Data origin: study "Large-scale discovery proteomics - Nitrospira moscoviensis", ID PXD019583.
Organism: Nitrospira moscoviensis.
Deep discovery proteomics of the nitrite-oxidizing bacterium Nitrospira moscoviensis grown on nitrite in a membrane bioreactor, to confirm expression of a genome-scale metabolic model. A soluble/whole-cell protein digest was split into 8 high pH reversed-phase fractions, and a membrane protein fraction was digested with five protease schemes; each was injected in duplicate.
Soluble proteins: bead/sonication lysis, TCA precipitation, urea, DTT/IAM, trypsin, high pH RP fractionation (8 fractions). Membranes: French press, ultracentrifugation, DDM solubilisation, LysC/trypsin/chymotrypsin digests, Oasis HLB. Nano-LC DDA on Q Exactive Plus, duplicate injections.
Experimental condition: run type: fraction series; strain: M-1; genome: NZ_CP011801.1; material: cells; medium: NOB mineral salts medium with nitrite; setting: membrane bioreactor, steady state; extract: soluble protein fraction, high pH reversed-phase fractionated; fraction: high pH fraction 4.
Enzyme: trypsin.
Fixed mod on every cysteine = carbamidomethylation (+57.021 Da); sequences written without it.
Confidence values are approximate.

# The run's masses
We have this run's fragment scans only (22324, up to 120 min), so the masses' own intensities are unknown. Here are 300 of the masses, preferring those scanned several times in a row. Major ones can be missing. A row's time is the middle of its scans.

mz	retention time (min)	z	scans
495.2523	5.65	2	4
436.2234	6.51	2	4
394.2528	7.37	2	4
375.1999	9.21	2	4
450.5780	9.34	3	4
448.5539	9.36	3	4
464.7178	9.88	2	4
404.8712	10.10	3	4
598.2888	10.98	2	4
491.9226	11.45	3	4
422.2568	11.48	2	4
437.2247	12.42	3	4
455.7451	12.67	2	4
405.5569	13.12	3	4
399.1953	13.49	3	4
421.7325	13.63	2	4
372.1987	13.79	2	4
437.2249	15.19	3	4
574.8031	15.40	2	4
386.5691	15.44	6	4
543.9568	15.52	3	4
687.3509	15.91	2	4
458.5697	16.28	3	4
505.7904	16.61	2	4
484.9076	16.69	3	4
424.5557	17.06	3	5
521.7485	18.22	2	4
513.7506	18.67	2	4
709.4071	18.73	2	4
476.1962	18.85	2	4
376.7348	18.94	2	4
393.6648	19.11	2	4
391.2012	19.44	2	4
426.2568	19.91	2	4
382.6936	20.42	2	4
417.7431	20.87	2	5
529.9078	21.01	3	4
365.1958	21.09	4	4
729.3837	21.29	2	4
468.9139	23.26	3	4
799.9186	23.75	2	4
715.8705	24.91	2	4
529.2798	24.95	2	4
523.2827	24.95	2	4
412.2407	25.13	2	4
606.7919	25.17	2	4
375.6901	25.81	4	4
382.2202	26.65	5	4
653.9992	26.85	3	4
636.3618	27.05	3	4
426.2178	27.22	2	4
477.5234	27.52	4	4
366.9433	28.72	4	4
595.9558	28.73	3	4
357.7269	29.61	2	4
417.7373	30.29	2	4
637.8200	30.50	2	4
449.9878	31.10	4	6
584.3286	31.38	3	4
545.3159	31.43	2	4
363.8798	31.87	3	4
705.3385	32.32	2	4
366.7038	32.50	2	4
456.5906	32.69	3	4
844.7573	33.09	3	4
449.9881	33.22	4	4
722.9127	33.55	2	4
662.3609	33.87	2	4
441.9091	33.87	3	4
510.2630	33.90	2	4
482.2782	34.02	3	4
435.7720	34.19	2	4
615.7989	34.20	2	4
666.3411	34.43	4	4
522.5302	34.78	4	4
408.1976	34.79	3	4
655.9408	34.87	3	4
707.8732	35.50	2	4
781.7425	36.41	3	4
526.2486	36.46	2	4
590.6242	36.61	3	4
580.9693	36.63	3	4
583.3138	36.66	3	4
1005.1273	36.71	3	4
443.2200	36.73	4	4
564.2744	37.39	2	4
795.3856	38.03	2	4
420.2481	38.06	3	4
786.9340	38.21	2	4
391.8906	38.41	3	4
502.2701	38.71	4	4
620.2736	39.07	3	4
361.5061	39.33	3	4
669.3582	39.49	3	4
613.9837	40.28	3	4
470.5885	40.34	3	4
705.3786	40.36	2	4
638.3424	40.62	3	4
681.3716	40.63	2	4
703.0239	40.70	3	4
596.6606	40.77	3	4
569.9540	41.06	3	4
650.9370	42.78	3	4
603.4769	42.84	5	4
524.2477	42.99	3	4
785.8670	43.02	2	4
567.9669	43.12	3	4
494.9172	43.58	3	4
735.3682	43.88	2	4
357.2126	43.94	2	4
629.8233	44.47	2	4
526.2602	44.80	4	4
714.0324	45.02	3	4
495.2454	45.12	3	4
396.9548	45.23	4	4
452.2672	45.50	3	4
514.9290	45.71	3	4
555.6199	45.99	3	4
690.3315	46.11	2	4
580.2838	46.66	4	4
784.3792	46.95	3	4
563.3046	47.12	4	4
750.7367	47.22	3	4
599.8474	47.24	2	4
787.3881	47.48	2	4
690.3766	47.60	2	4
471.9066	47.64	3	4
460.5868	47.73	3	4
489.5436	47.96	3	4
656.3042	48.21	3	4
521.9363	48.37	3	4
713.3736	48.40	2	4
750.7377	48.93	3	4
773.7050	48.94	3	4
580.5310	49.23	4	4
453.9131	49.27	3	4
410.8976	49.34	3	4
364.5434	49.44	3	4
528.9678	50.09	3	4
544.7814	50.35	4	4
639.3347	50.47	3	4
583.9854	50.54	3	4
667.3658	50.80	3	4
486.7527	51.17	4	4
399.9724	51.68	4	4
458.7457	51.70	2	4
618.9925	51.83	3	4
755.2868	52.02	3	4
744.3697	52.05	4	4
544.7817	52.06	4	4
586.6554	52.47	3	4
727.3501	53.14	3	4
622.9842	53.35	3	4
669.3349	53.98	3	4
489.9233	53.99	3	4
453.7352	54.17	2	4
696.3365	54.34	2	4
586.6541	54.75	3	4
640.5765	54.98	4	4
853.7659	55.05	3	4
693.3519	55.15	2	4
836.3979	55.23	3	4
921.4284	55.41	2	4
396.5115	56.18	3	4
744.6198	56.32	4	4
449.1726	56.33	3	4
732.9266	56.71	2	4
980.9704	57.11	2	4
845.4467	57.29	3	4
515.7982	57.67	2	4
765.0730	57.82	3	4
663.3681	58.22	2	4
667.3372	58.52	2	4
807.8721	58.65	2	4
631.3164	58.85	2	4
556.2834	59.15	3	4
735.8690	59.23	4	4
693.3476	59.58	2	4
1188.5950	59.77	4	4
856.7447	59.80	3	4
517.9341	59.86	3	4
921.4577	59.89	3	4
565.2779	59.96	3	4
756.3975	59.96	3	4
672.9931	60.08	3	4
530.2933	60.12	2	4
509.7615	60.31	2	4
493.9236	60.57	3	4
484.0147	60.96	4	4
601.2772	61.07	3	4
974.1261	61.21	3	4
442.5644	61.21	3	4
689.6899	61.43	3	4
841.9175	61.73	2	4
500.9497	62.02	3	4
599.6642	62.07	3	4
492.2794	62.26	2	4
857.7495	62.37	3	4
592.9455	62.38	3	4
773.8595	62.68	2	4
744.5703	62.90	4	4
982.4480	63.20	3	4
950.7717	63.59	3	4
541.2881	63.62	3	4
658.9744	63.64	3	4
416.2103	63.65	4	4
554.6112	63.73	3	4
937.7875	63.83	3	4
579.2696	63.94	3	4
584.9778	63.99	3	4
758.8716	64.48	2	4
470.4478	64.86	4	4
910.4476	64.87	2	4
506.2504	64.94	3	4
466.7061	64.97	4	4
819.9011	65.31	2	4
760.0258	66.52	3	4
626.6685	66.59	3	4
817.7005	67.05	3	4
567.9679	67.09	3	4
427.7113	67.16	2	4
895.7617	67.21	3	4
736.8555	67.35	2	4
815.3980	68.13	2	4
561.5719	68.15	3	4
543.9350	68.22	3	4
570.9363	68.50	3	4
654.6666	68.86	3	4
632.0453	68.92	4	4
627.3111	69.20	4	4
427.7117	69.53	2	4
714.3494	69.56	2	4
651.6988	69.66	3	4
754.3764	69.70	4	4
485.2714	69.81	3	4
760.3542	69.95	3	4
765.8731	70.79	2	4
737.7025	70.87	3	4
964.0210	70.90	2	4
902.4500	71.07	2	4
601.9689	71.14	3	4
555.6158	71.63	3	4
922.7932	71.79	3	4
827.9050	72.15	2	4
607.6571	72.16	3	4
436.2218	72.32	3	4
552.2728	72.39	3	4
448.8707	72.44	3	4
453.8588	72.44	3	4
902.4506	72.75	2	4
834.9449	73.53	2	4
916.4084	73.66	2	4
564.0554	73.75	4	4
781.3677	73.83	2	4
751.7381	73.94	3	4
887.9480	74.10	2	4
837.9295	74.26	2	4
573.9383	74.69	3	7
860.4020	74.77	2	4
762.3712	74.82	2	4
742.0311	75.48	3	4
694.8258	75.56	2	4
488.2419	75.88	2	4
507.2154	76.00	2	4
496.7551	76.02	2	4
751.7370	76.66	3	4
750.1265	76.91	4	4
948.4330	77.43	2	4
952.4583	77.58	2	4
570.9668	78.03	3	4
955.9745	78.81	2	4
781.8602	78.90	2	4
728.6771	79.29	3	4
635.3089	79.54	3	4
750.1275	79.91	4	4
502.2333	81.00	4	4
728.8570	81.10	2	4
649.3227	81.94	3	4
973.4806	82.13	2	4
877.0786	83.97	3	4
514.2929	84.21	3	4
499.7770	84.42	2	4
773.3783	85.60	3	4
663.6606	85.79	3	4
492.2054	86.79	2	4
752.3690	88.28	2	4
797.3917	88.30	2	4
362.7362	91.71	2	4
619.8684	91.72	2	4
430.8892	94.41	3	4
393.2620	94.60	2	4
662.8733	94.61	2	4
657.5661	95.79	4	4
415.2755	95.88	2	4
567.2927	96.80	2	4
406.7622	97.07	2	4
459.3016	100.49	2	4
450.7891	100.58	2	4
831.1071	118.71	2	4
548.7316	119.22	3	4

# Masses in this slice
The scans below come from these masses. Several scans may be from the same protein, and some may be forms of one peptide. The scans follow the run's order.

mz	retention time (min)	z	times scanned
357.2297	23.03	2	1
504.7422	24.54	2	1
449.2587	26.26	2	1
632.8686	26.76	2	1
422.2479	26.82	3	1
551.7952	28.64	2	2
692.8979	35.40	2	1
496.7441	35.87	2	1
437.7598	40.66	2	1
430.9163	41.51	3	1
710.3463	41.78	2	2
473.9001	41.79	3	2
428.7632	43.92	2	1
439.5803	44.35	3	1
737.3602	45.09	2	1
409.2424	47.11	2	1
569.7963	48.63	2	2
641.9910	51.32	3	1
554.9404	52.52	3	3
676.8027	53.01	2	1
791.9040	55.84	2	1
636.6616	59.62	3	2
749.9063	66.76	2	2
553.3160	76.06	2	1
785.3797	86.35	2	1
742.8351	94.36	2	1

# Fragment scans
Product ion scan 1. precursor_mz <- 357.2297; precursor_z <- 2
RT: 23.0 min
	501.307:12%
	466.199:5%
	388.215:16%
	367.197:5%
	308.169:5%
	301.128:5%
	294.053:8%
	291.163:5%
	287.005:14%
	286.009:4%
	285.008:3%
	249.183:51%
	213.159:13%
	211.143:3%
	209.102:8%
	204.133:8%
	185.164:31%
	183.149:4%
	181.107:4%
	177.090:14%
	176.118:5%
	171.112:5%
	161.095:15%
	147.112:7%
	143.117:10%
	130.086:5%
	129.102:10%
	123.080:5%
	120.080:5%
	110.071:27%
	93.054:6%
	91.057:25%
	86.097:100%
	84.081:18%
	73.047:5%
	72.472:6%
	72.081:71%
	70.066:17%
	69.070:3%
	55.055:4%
Peak assignments: 86.097 = imm L/I; 72.081 = imm V; 185.164 = a(2); 84.081 = imm K-NH3; 70.066 = imm P; 388.215 = y(4); 213.159 = b(2); 501.307 = y(5); 129.102 = y(1)-H2O; 204.133 = y(2); 147.112 = y(1); 291.163 = y(3); 130.086 = y(1)-NH3; 183.149 = internal-LP-CO; 211.143 = internal-LP
Proposed peptides:
- IVLPSGK - 0.99
From: FAD-binding FR-type domain-containing protein (NITMOv2_1592, A0A0K2GAL9)

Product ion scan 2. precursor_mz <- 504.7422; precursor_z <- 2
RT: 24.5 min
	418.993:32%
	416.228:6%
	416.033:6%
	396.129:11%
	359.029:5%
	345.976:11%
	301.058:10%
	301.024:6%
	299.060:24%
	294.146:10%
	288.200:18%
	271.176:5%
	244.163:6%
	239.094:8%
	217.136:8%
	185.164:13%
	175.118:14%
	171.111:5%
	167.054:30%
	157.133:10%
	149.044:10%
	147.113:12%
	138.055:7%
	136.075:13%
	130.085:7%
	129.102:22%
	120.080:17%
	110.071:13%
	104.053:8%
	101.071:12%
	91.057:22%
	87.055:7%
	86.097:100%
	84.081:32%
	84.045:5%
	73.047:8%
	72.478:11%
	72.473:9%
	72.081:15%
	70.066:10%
Peak assignments: 86.097 = imm L/I; 84.081 = imm K-NH3; 129.102 = y(1)-H2O; 147.113 = y(1); 101.071 = imm Q; 294.146 = y(2); 104.053 = imm M; 130.085 = y(1)-NH3; 416.228 = y(3)-CH4SO; 171.111 = b(2); 271.176 = a(3); 84.045 = imm E-H2O
Proposed peptides:
- IGQTEWM(ox)K - 0.90
From: Methylene-tetrahydrofolate reductase C-terminal-like domain-containing protein (NITMOv2_0677, A0A0K2G830)

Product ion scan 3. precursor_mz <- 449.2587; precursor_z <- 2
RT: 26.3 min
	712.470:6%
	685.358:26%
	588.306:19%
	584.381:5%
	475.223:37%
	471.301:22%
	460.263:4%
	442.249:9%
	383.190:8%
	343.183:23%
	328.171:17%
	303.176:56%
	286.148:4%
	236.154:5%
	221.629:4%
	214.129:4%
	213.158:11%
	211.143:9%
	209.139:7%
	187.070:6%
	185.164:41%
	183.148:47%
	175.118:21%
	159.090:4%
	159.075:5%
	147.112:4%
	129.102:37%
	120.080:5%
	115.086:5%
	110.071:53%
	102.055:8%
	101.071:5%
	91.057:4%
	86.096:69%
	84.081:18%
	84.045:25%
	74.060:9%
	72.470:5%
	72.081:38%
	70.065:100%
Peak assignments: 70.065 = imm P; 86.096 = imm L/I; 303.176 = y(2); 183.148 = internal-LP-CO; 185.164 = a(2); 72.081 = imm V; 475.223 = y(4); 685.358 = y(6); 84.045 = imm Q-NH3; 343.183 = y(6)²⁺; 175.118 = y(1); 588.306 = y(5); 213.158 = b(2); 211.143 = internal-LP; 383.190 = internal-PIGD; 101.071 = imm Q; 286.148 = y(2)-NH3
Proposed peptides:
- VLPIGDQR - 0.99
From: Plastocyanin-like domain-containing protein (NITMOv2_4529, A0A0K2GIY6)

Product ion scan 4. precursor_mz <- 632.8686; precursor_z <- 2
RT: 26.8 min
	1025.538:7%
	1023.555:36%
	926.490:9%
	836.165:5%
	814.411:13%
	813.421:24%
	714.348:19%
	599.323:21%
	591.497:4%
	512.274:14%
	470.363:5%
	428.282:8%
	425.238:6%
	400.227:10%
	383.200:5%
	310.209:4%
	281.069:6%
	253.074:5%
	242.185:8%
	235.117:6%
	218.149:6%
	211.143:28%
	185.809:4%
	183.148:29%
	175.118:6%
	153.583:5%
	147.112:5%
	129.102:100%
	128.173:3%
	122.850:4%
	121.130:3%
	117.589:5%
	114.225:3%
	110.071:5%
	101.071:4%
Peak assignments: 1023.555 = y(10); 813.421 = y(8); 599.323 = y(6); 714.348 = y(7); 512.274 = y(10)²⁺; 400.227 = y(4); 926.490 = y(9); 242.185 = b(2); 425.238 = internal-PLVD; 175.118 = y(1); 383.200 = y(4)-NH3; 310.209 = internal-PLV; 101.071 = imm Q
Proposed peptides:
- LKPLVDAQPGAR - 0.99
From: Plastocyanin-like domain-containing protein (NITMOv2_4529, A0A0K2GIY6)

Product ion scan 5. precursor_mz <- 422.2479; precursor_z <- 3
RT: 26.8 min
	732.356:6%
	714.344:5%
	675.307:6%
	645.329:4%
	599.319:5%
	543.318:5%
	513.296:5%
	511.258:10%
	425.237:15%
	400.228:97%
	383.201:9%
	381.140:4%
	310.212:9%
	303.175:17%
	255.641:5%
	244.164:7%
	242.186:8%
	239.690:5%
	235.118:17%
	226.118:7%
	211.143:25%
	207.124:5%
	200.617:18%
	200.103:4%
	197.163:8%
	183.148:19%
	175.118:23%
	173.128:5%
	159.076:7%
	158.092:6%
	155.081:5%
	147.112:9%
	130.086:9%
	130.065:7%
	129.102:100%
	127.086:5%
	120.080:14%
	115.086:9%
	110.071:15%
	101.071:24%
The same neutral mass as scan 4, in a different charge state and at about the same time. Shared peaks include scan 4's b(2), y(1), y(4), y(6) and y(7).
Peak assignments: 400.228 = y(4); 101.071 = imm Q; 175.118 = y(1); 200.617 = y(4)²⁺; 303.175 = y(3); 425.237 = internal-PLVD; 511.258 = y(5)-NH3; 383.201 = y(4)-NH3; 310.212 = internal-PLV; 242.186 = b(2); 226.118 = internal-PGA; 158.092 = y(1)-NH3; 714.344 = y(7); 599.319 = y(6)
Proposed peptides:
- LKPLVDAQPGAR - 0.99
From: Plastocyanin-like domain-containing protein (NITMOv2_4529, A0A0K2GIY6)

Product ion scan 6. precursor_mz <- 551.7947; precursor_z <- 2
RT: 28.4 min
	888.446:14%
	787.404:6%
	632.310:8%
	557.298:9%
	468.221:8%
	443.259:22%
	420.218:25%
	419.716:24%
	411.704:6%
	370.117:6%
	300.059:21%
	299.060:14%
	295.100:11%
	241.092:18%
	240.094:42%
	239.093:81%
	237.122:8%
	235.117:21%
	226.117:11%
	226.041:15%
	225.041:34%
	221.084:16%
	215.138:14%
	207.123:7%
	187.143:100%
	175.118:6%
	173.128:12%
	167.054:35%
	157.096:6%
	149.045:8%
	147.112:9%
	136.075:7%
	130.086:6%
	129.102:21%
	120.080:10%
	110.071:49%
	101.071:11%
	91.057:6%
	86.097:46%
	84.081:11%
Peak assignments: 187.143 = a(2); 86.097 = imm L/I; 443.259 = y(4); 129.102 = y(1)-H2O; 888.446 = y(8); 215.138 = b(2); 84.081 = imm K-NH3; 101.071 = imm Q; 147.112 = y(1); 557.298 = y(5); 130.086 = y(1)-NH3; 787.404 = y(7)
Proposed peptides:
- TITMVNPQAK - 0.99
From: Plastocyanin-like domain-containing protein (NITMOv2_4529, A0A0K2GIY6)

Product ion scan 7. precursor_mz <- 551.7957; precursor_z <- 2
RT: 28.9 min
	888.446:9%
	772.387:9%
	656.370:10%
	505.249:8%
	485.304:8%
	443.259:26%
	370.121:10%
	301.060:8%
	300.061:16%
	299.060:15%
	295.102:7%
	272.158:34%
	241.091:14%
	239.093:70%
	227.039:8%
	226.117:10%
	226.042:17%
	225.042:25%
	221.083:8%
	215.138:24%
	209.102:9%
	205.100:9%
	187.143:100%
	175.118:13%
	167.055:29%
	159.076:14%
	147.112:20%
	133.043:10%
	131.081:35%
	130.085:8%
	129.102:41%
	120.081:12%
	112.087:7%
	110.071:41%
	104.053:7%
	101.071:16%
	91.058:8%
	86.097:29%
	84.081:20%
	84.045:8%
Same precursor as scan 6 and at about the same time. Recurring here: scan 6's b(2), y(1), y(4) and y(8).
Peak assignments: 187.143 = a(2); 129.102 = y(1)-H2O; 86.097 = imm L/I; 443.259 = y(4); 215.138 = b(2); 147.112 = y(1); 84.081 = imm K-NH3; 101.071 = imm Q; 656.370 = y(6); 888.446 = y(8); 130.085 = y(1)-NH3; 84.045 = imm Q-NH3; 104.053 = imm M
Proposed peptides:
- TITMVNPQAK - 0.90
From: Plastocyanin-like domain-containing protein (NITMOv2_4529, A0A0K2GIY6)

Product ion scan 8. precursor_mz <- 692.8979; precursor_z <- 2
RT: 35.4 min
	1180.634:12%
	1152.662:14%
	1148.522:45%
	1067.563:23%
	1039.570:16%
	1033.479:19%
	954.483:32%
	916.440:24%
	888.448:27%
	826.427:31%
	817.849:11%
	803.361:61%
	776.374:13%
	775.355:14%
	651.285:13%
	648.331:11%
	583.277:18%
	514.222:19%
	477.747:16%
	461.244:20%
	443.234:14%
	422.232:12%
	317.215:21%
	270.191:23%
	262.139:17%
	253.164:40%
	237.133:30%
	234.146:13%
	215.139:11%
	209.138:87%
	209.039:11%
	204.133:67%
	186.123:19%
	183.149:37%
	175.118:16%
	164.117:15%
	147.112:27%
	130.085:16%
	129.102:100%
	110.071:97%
Peak assignments: 129.102 = y(1)-H2O; 204.133 = y(2); 253.164 = b(2)-NH3; 954.483 = b(9); 826.427 = b(8); 147.112 = y(1); 1067.563 = b(10); 270.191 = b(2); 317.215 = y(3); 186.123 = y(2)-H2O; 1039.570 = a(10); 477.747 = b(9)²⁺; 130.085 = y(1)-NH3; 1152.662 = a(11); 422.232 = y(8)-H2O²⁺; 1180.634 = b(11)
Proposed peptides:
- IRPGVTSDQLIGK with an M+1 precursor - 0.99
From: Plastocyanin-like domain-containing protein (NITMOv2_4529, A0A0K2GIY6)

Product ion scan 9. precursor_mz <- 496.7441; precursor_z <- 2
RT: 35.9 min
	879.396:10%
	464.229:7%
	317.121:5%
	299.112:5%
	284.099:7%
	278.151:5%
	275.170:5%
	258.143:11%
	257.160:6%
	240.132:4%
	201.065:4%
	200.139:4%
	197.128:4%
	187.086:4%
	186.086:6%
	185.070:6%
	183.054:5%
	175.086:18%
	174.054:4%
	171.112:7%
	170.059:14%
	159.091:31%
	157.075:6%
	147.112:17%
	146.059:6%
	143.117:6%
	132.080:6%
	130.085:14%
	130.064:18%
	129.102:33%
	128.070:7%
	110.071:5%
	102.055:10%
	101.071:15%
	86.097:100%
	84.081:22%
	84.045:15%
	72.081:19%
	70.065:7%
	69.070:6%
Relative to scan 2, the neutral mass is about 16.00 Da lighter. Recurring here: scan 2's b(2) and y(1). Shifted by that mass: scan 2's y(2) to 278.151.
Peak assignments: 86.097 = imm L/I; 129.102 = y(1)-H2O; 159.091 = imm W; 84.081 = imm K-NH3; 147.112 = y(1); 101.071 = imm Q; 84.045 = imm E-H2O; 130.085 = y(1)-NH3; 102.055 = imm E; 879.396 = y(7); 464.229 = y(3); 171.112 = b(2); 186.086 = internal-GQ; 143.117 = a(2); 278.151 = y(2)
Proposed peptides:
- IGQTEWMK - 0.99
From: Methylene-tetrahydrofolate reductase C-terminal-like domain-containing protein (NITMOv2_0677, A0A0K2G830)

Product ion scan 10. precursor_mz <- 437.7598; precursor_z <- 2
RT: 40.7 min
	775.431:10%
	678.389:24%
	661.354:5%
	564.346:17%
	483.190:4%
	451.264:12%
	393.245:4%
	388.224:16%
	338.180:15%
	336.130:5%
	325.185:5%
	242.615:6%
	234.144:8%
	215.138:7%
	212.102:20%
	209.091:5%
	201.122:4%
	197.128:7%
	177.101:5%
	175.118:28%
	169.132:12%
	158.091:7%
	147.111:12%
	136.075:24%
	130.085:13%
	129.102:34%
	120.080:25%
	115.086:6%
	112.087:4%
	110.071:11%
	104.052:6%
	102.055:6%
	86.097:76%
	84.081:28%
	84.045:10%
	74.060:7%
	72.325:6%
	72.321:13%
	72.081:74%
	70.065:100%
Peak assignments: 70.065 = imm P; 86.097 = imm L/I; 72.081 = imm V; 175.118 = y(1); 678.389 = y(5); 136.075 = imm Y; 212.102 = internal-PN; 564.346 = y(4); 388.224 = y(6)²⁺; 338.180 = y(2); 451.264 = y(3); 169.132 = a(2); 158.091 = y(1)-NH3; 197.128 = b(2); 325.185 = internal-PNL; 112.087 = imm R-NH3
Proposed peptides:
- VPNLIYR - 0.99
From: Uncharacterized protein (NITMOv2_3622, A0A0K2GGQ1)

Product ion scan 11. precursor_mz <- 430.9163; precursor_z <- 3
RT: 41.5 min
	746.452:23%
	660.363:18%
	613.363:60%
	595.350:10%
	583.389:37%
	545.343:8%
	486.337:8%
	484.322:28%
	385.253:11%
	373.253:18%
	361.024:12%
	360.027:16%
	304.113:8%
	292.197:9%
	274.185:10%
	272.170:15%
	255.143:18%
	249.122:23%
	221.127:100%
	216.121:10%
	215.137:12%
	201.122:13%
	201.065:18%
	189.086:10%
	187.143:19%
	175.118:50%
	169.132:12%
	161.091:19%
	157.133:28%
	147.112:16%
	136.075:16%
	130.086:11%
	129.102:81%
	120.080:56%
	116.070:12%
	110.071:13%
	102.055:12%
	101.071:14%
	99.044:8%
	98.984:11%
Peak assignments: 175.118 = y(1); 583.389 = y(5); 746.452 = y(6); 161.091 = a(2); 373.253 = y(3); 136.075 = imm Y; 274.185 = y(2); 595.350 = y(10)²⁺; 189.086 = b(2); 292.197 = y(5)²⁺; 486.337 = y(4); 304.113 = b(3)
Proposed peptides:
- TSDIKYPLVVR - 0.99
From: Plastocyanin-like domain-containing protein (NITMOv2_4529, A0A0K2GIY6)

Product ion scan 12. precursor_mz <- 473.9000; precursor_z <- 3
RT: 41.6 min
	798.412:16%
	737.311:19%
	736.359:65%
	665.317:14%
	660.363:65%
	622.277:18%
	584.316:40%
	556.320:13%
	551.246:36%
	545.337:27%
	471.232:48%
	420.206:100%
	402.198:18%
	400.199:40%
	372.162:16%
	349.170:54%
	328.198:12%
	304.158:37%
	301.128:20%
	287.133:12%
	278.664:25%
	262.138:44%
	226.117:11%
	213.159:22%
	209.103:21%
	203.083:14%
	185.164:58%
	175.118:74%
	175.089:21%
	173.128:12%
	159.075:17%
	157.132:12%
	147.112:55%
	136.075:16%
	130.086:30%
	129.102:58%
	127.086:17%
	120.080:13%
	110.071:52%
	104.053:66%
Peak assignments: 420.206 = y(4); 104.053 = imm M; 129.102 = y(1)-H2O; 185.164 = internal-LV-CO; 147.112 = y(1); 349.170 = y(3); 110.071 = imm H; 471.232 = b(4); 262.138 = y(2); 400.199 = b(3); 584.316 = b(5); 551.246 = y(5); 130.086 = y(1)-NH3; 213.159 = internal-LV; 175.089 = y(3)²⁺; 209.103 = internal-HA; 301.128 = internal-YH; 737.311 = y(7); 402.198 = y(4)-H2O; 622.277 = y(6); 159.075 = internal-AS; 136.075 = imm Y; 372.162 = internal-YHA; 798.412 = b(7); 203.083 = internal-AM; 556.320 = a(5)
Proposed peptides:
- VYHALVDAMASDK - 0.99
From: Ribonuclease G (rng, A0A0K2G8M1)

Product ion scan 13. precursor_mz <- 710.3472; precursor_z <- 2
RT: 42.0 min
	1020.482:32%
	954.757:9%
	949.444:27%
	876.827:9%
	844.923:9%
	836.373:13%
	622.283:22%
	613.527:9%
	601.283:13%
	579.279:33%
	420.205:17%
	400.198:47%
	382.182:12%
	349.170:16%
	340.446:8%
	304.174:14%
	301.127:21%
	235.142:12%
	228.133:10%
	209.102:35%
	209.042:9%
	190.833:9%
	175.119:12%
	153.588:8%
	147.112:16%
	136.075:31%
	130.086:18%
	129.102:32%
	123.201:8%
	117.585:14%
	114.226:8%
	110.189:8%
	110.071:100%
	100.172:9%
The same neutral mass as scan 12, at another charge and at about the same time. The peaks in common include that scan's b(3), y(1), y(3), y(4) and y(6).
Peak assignments: 110.071 = imm H; 400.198 = b(3); 209.102 = internal-HA; 579.279 = y(11)²⁺; 1020.482 = y(10); 129.102 = y(1)-H2O; 136.075 = imm Y; 949.444 = y(9); 622.283 = y(6); 301.127 = internal-YH; 130.086 = y(1)-NH3; 420.205 = y(4); 147.112 = y(1); 349.170 = y(3); 836.373 = y(8); 235.142 = a(2); 382.182 = b(3)-H2O
Proposed peptides:
- VYHALVDAMASDK - 0.99
From: Ribonuclease G (rng, A0A0K2G8M1)

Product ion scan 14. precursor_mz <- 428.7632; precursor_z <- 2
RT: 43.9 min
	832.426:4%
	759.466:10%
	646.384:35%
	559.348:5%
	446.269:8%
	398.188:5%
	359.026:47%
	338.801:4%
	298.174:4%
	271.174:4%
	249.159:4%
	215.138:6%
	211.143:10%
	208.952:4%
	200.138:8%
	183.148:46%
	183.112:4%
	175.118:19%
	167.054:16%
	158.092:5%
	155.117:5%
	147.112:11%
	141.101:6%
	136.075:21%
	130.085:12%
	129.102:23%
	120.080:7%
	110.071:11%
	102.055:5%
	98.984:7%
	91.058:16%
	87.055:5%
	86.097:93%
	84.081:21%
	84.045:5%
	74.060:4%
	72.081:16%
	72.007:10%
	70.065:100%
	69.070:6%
Peak assignments: none made
Proposed peptides: unknown

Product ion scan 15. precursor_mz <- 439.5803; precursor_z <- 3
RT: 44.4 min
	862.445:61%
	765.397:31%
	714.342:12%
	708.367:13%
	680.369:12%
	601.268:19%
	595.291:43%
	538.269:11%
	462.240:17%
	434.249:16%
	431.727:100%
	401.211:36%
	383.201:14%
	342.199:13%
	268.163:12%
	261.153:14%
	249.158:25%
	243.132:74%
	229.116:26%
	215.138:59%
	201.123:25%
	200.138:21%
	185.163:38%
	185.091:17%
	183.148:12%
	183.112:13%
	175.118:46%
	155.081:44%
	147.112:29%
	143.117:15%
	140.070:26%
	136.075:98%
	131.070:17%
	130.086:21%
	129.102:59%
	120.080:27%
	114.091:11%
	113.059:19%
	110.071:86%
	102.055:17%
Peak assignments: 431.727 = y(8)²⁺; 110.071 = imm H; 243.132 = b(2); 862.445 = y(8); 215.138 = a(2); 175.118 = y(1); 155.081 = internal-PG; 595.291 = y(5); 401.211 = y(3); 765.397 = y(7); 229.116 = internal-EV; 201.123 = internal-EV-CO; 462.240 = internal-PGIGH; 102.055 = imm E; 383.201 = y(7)²⁺; 708.367 = y(6); 342.199 = b(3); 268.163 = internal-IPG; 538.269 = y(4)
Proposed peptides:
- IEVIPGIGHPER - 0.99
From: FAD-binding FR-type domain-containing protein (NITMOv2_1592, A0A0K2GAL9)

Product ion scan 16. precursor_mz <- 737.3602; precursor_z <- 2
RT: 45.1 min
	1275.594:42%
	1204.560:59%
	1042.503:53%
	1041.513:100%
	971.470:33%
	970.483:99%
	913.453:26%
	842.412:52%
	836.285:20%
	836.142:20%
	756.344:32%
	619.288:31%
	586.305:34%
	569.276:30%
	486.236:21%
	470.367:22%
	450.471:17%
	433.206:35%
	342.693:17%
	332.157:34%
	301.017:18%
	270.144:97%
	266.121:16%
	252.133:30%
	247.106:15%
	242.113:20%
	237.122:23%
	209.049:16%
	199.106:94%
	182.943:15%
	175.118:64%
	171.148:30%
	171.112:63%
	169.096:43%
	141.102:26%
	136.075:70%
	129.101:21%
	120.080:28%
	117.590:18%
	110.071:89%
Peak assignments: 1041.513 = y(10); 970.483 = y(9); 270.144 = b(3); 199.106 = b(2); 136.075 = imm Y; 175.118 = y(1); 171.112 = a(2); 1204.560 = y(11); 842.412 = y(7); 169.096 = internal-PA; 1275.594 = y(12); 433.206 = b(4); 332.157 = internal-PAY; 586.305 = y(4); 252.133 = b(3)-H2O; 569.276 = y(4)-NH3; 141.102 = internal-PA-CO; 913.453 = y(8); 486.236 = b(5)-H2O
Proposed peptides:
- TPAYAGAGAQPWQR - 0.99
From: Uncharacterized protein (NITMOv2_1981, A0A0K2GBS0)

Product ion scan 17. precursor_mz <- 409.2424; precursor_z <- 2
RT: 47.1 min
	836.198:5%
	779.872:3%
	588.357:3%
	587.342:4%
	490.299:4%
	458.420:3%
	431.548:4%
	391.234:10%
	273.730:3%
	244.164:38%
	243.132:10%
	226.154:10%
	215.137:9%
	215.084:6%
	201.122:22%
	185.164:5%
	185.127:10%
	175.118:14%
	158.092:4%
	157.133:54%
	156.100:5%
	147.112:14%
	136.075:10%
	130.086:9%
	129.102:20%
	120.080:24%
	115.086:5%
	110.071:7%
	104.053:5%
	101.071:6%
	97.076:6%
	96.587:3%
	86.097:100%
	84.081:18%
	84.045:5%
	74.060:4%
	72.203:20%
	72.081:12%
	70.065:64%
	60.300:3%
Peak assignments: none made
Proposed peptides: no peptide assigned

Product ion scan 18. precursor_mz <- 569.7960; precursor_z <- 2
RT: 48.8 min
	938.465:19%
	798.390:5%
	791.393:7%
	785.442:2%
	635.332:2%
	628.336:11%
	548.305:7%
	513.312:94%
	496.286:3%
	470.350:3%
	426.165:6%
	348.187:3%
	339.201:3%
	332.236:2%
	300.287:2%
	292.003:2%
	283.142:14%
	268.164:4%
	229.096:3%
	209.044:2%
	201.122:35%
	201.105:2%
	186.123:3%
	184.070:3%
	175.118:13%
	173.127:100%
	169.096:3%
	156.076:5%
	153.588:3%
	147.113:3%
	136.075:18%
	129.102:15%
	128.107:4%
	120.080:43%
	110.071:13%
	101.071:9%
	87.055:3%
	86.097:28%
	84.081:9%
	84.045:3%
Peak assignments: 173.127 = a(2); 513.312 = y(5); 120.080 = imm F; 201.122 = b(2); 938.465 = y(8); 136.075 = imm Y; 175.118 = y(1); 628.336 = y(6); 791.393 = y(7); 426.165 = internal-FYD; 268.164 = internal-PAV; 348.187 = b(3); 496.286 = y(5)-NH3; 339.201 = internal-PAVA; 169.096 = internal-PA
Proposed peptides:
- TVFYDPAVAR - 0.99
From: Uncharacterized protein (NITMOv2_1981, A0A0K2GBS0)

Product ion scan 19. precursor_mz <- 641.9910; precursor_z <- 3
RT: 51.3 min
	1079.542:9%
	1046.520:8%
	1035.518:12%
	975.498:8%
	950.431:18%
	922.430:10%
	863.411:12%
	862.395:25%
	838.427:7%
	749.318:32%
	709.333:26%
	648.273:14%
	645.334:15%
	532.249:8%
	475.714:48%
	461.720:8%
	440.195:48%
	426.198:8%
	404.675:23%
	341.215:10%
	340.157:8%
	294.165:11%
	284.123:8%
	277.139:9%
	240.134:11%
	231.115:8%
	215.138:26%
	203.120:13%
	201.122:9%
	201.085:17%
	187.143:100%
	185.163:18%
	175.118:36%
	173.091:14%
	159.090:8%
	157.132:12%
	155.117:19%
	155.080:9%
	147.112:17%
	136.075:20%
Peak assignments: 187.143 = a(2); 709.333 = y(7); 215.138 = b(2); 147.112 = y(1); 645.334 = y(7)-CH4SO; 1079.542 = y(10)
Proposed peptides:
- TLAETETVEIKPGM(ox)GFGK - 0.60
- another sequence or form - 0.40
From: Uncharacterized protein (NITMOv2_2938, A0A0K2GEG3), if the peptide is right
Probably co-isolated: HRPQCEAAILTGDWDR/3 at m/z 642.30, with 175.118 = y(1); 294.165 = b(2); 648.273 = y(5); 749.318 = y(6); 950.431 = b(8); 1046.520 = y(9)

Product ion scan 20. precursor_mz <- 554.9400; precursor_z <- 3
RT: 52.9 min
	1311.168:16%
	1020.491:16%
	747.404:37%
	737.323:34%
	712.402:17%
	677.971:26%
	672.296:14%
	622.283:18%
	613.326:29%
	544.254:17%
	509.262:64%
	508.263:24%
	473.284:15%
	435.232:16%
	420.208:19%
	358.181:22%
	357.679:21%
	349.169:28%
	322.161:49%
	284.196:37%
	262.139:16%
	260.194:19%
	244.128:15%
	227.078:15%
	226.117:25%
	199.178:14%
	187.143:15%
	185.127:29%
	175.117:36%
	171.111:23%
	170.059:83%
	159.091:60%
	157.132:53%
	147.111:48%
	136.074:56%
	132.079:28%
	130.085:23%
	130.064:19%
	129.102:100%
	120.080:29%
Relative to scan 13, this peptide measures about 243.12 Da heavier. Shared peaks include that scan's y(1), y(3), y(4), y(6) and y(10).
Peak assignments: 129.102 = y(1)-H2O; 136.074 = imm Y; 322.161 = b(5)²⁺; 147.111 = y(1); 284.196 = internal-ALV; 349.169 = y(3); 226.117 = b(2)-H2O; 130.085 = y(1)-NH3; 357.679 = b(6)²⁺; 420.208 = y(4); 622.283 = y(6); 1020.491 = y(10); 262.139 = y(2); 244.128 = b(2)
Proposed peptides:
- DKVYHALVDAMASDK - 0.99
From: Ribonuclease G (rng, A0A0K2G8M1)

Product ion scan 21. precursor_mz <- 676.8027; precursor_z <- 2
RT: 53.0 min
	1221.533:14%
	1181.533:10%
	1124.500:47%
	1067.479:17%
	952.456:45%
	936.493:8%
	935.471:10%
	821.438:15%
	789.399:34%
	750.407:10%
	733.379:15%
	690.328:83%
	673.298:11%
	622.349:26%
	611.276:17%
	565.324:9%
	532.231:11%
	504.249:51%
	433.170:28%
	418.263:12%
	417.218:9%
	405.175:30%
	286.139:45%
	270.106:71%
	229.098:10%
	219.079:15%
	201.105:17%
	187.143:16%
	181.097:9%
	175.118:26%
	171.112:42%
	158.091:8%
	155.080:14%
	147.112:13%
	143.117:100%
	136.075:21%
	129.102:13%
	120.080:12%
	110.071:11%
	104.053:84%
Peak assignments: 104.053 = imm M; 690.328 = y(5); 270.106 = internal-PGD; 504.249 = y(4); 1124.500 = y(9); 952.456 = y(7); 789.399 = y(6); 433.170 = internal-PGDY; 175.118 = y(1); 136.075 = imm Y; 611.276 = y(10)²⁺; 201.105 = a(2); 1067.479 = y(8); 155.080 = internal-PG; 673.298 = y(5)-NH3; 229.098 = b(2); 417.218 = y(3); 158.091 = y(1)-NH3
Proposed peptides:
- MPGDYVWSNQR - 0.99
From: Plastocyanin-like domain-containing protein (NITMOv2_4529, A0A0K2GIY6)
Probably co-isolated: AVDMNAQGFGTLK/2 at m/z 676.33, with 147.112 = y(1); 171.112 = b(2); 286.139 = b(3); 418.263 = y(4); 622.349 = y(6); 750.407 = y(7)

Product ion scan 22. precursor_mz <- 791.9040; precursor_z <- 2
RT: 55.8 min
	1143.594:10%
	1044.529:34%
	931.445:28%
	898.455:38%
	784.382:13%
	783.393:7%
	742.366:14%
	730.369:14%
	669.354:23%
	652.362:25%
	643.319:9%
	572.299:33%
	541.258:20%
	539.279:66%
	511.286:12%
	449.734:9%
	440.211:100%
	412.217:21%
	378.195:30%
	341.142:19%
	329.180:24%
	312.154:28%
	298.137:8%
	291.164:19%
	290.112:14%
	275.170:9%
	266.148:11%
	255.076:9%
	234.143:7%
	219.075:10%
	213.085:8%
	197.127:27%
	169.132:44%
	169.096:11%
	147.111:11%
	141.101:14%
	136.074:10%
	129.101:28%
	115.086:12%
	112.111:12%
Peak assignments: none made
Proposed peptides: none found

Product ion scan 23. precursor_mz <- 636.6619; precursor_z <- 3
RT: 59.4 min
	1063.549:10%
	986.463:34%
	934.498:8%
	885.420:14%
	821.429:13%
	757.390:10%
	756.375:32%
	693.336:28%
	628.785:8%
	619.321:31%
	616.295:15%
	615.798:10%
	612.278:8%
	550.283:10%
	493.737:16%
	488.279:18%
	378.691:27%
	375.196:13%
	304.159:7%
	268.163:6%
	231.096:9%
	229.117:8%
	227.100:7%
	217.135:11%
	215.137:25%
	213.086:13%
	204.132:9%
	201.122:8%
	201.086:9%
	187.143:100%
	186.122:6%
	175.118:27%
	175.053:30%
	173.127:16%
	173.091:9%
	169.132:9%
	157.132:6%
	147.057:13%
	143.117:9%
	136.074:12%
Peak assignments: 187.143 = a(2); 693.336 = y(7); 215.137 = b(2); 821.429 = y(8); 1063.549 = y(10); 204.132 = y(2); 934.498 = y(9); 186.122 = y(2)-H2O; 268.163 = b(3)-H2O
Proposed peptides:
- TLAETETVEIKPGMGFGK - 0.90
From: Uncharacterized protein (NITMOv2_2938, A0A0K2GEG3)

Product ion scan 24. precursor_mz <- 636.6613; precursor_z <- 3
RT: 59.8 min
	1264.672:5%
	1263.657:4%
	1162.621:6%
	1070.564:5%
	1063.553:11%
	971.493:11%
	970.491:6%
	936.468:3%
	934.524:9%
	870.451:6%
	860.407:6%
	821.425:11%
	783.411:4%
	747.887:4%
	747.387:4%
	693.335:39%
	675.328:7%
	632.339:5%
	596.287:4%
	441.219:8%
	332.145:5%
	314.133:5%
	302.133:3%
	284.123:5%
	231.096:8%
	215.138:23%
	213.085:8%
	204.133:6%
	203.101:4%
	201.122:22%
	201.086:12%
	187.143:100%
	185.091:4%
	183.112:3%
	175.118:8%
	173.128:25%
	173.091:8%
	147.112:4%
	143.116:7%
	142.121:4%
Same precursor as scan 23 and at about the same time. Shared peaks include scan 23's b(2), y(2), y(7), y(8) and y(10).
Peak assignments: 187.143 = a(2); 693.335 = y(7); 173.128 = internal-TV-CO; 215.138 = b(2); 201.122 = internal-TV; 201.086 = internal-AE; 821.425 = y(8); 1063.553 = y(10); 934.524 = y(9); 213.085 = internal-ET-H2O; 173.091 = internal-AE-CO; 231.096 = internal-ET; 1162.621 = y(11); 204.133 = y(2); 332.145 = internal-TET; 314.133 = internal-TET-H2O; 284.123 = internal-AET-H2O; 632.339 = y(12)²⁺; 1263.657 = y(12); 203.101 = internal-ET-CO; 747.887 = y(14)²⁺ M+1; 596.287 = y(6); 747.387 = y(14)²⁺; 147.112 = y(1); 302.133 = internal-AET; 183.112 = internal-TV-H2O
Proposed peptides:
- TLAETETVEIKPGMGFGK - 0.99
From: Uncharacterized protein (NITMOv2_2938, A0A0K2GEG3)

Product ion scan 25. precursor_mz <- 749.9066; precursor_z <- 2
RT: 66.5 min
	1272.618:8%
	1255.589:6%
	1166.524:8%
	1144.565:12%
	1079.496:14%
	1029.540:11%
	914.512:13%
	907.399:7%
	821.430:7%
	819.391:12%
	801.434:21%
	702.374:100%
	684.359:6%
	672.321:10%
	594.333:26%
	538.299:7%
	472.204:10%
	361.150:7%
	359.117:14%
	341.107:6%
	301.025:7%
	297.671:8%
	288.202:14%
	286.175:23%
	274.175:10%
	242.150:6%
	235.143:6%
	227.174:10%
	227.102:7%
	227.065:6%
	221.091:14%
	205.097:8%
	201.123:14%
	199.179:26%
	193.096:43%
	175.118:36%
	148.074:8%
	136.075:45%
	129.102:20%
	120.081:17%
Peak assignments: 702.374 = y(6); 175.118 = y(1); 199.179 = a(2); 801.434 = y(7); 359.117 = internal-QDD; 914.512 = y(8); 1144.565 = y(10); 1029.540 = y(9); 227.174 = b(2); 1272.618 = y(11); 1255.589 = y(11)-NH3; 684.359 = y(6)-H2O
Proposed peptides:
- LIQDDLVPSTLER - 0.99
From: Uncharacterized protein (NITMOv2_0261, A0A0K2G6Z1)

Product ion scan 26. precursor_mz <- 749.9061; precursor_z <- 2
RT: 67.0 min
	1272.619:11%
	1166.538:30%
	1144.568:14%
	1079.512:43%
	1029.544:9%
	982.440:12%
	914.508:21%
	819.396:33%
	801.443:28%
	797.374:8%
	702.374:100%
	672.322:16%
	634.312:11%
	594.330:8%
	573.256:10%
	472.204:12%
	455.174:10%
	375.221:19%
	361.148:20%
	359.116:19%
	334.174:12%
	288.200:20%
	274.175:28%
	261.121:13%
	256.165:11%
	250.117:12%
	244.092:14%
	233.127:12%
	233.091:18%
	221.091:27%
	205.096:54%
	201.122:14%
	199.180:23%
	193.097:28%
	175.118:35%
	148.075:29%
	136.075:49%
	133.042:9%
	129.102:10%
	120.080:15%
Same precursor as scan 25 and at about the same time. Recurring here: scan 25's y(1), y(6), y(7), y(8), y(9), y(10) and y(11).
Peak assignments: 702.374 = y(6); 175.118 = y(1); 801.443 = y(7); 199.180 = a(2); 914.508 = y(8); 359.116 = internal-QDD; 1144.568 = y(10); 1272.619 = y(11); 1029.544 = y(9)
Proposed peptides:
- LIQDDLVPSTLER - 0.99
From: Uncharacterized protein (NITMOv2_0261, A0A0K2G6Z1)

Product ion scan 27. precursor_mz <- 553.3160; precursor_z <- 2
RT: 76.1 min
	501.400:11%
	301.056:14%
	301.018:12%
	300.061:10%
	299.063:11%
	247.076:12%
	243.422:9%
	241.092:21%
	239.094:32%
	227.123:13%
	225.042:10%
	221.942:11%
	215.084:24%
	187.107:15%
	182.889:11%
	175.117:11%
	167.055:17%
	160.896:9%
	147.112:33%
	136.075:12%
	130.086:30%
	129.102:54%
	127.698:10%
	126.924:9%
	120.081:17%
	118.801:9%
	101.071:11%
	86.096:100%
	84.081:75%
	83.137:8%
Peak assignments: none made
Proposed peptides: unassigned

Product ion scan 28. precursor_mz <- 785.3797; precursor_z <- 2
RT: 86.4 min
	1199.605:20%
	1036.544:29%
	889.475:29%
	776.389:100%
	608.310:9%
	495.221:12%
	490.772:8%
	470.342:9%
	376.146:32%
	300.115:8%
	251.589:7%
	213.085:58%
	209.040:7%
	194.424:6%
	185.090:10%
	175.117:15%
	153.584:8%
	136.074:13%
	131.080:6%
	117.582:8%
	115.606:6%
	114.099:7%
Peak assignments: 776.389 = y(6); 213.085 = internal-PD; 1036.544 = y(8); 889.475 = y(7); 1199.605 = y(9); 175.117 = y(1); 136.074 = imm Y; 185.090 = internal-SP; 300.115 = internal-SPD; 131.080 = a(2)
Proposed peptides:
- ASPDYFLPEEFVR - 0.90
From: FAD-binding FR-type domain-containing protein (NITMOv2_1592, A0A0K2GAL9)

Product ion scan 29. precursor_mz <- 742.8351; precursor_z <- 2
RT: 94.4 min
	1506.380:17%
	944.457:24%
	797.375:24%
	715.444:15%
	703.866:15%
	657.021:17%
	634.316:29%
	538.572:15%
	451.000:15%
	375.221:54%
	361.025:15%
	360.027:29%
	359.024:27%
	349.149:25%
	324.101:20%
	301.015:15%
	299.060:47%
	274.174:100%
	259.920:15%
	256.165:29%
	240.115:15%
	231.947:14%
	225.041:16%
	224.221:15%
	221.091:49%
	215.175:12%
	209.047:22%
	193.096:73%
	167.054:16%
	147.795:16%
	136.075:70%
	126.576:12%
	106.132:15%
Peak assignments: none made
Proposed peptides: none found

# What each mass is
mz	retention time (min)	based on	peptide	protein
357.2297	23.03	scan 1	IVLPSGK	FAD-binding FR-type domain-containing protein (A0A0K2GAL9)
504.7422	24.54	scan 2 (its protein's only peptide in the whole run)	IGQTEWM(ox)K	Methylene-tetrahydrofolate reductase C-terminal-like domain-containing protein (A0A0K2G830) (rests on one peptide)
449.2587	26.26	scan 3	VLPIGDQR	Plastocyanin-like domain-containing protein (A0A0K2GIY6)
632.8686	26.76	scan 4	LKPLVDAQPGAR	Plastocyanin-like domain-containing protein (A0A0K2GIY6)
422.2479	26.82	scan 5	LKPLVDAQPGAR	Plastocyanin-like domain-containing protein (A0A0K2GIY6)
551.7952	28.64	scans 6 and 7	TITMVNPQAK	Plastocyanin-like domain-containing protein (A0A0K2GIY6)
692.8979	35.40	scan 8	IRPGVTSDQLIGK with an M+1 precursor	Plastocyanin-like domain-containing protein (A0A0K2GIY6)
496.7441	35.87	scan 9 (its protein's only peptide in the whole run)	IGQTEWMK	Methylene-tetrahydrofolate reductase C-terminal-like domain-containing protein (A0A0K2G830) (rests on one peptide)
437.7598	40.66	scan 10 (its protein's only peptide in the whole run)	VPNLIYR	Uncharacterized protein (A0A0K2GGQ1) (rests on one peptide)
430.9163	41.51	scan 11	TSDIKYPLVVR	Plastocyanin-like domain-containing protein (A0A0K2GIY6)
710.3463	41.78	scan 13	VYHALVDAMASDK	rng
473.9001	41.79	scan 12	VYHALVDAMASDK	rng
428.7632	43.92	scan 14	unlabelled	-
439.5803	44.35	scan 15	IEVIPGIGHPER	FAD-binding FR-type domain-containing protein (A0A0K2GAL9)
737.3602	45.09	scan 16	TPAYAGAGAQPWQR	Uncharacterized protein (A0A0K2GBS0)
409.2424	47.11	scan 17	unlabelled	-
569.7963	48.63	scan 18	TVFYDPAVAR	Uncharacterized protein (A0A0K2GBS0)
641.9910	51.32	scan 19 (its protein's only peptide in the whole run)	TLAETETVEIKPGM(ox)GFGK (uncertain)	Uncharacterized protein (A0A0K2GEG3), if the peptide is right (rests on one peptide)
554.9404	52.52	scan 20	DKVYHALVDAMASDK	rng
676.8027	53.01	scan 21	MPGDYVWSNQR	Plastocyanin-like domain-containing protein (A0A0K2GIY6)
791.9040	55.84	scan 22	unlabelled	-
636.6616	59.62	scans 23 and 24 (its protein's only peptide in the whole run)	TLAETETVEIKPGMGFGK	Uncharacterized protein (A0A0K2GEG3) (rests on one peptide)
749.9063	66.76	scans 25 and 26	LIQDDLVPSTLER	Uncharacterized protein (A0A0K2G6Z1)
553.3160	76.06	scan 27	unlabelled	-
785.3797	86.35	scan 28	ASPDYFLPEEFVR	FAD-binding FR-type domain-containing protein (A0A0K2GAL9)
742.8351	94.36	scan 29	unlabelled	-

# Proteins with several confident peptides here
- Scans 1, 15 and 28: 3 peptides of FAD-binding FR-type domain-containing protein (NITMOv2_1592, A0A0K2GAL9). These scans cover residues 44-50, 147-159 and 171-182 of its 241 residues.
- Scans 3, 4, 5, 6, 7, 8, 11 and 21: 6 peptides of Plastocyanin-like domain-containing protein (NITMOv2_4529, A0A0K2GIY6). These scans cover residues 554-566, 769-779, 1251-1260, 1549-1559 and 1573-1592 of its 1610 residues.
- Scans 12, 13 and 20: 2 peptides of Ribonuclease G (rng, A0A0K2G8M1). These scans cover residues 371-385 of its 502 residues.
- Scans 16 and 18: 2 peptides of Uncharacterized protein (NITMOv2_1981, A0A0K2GBS0). These scans cover residues 82-91 and 349-362 of its 419 residues.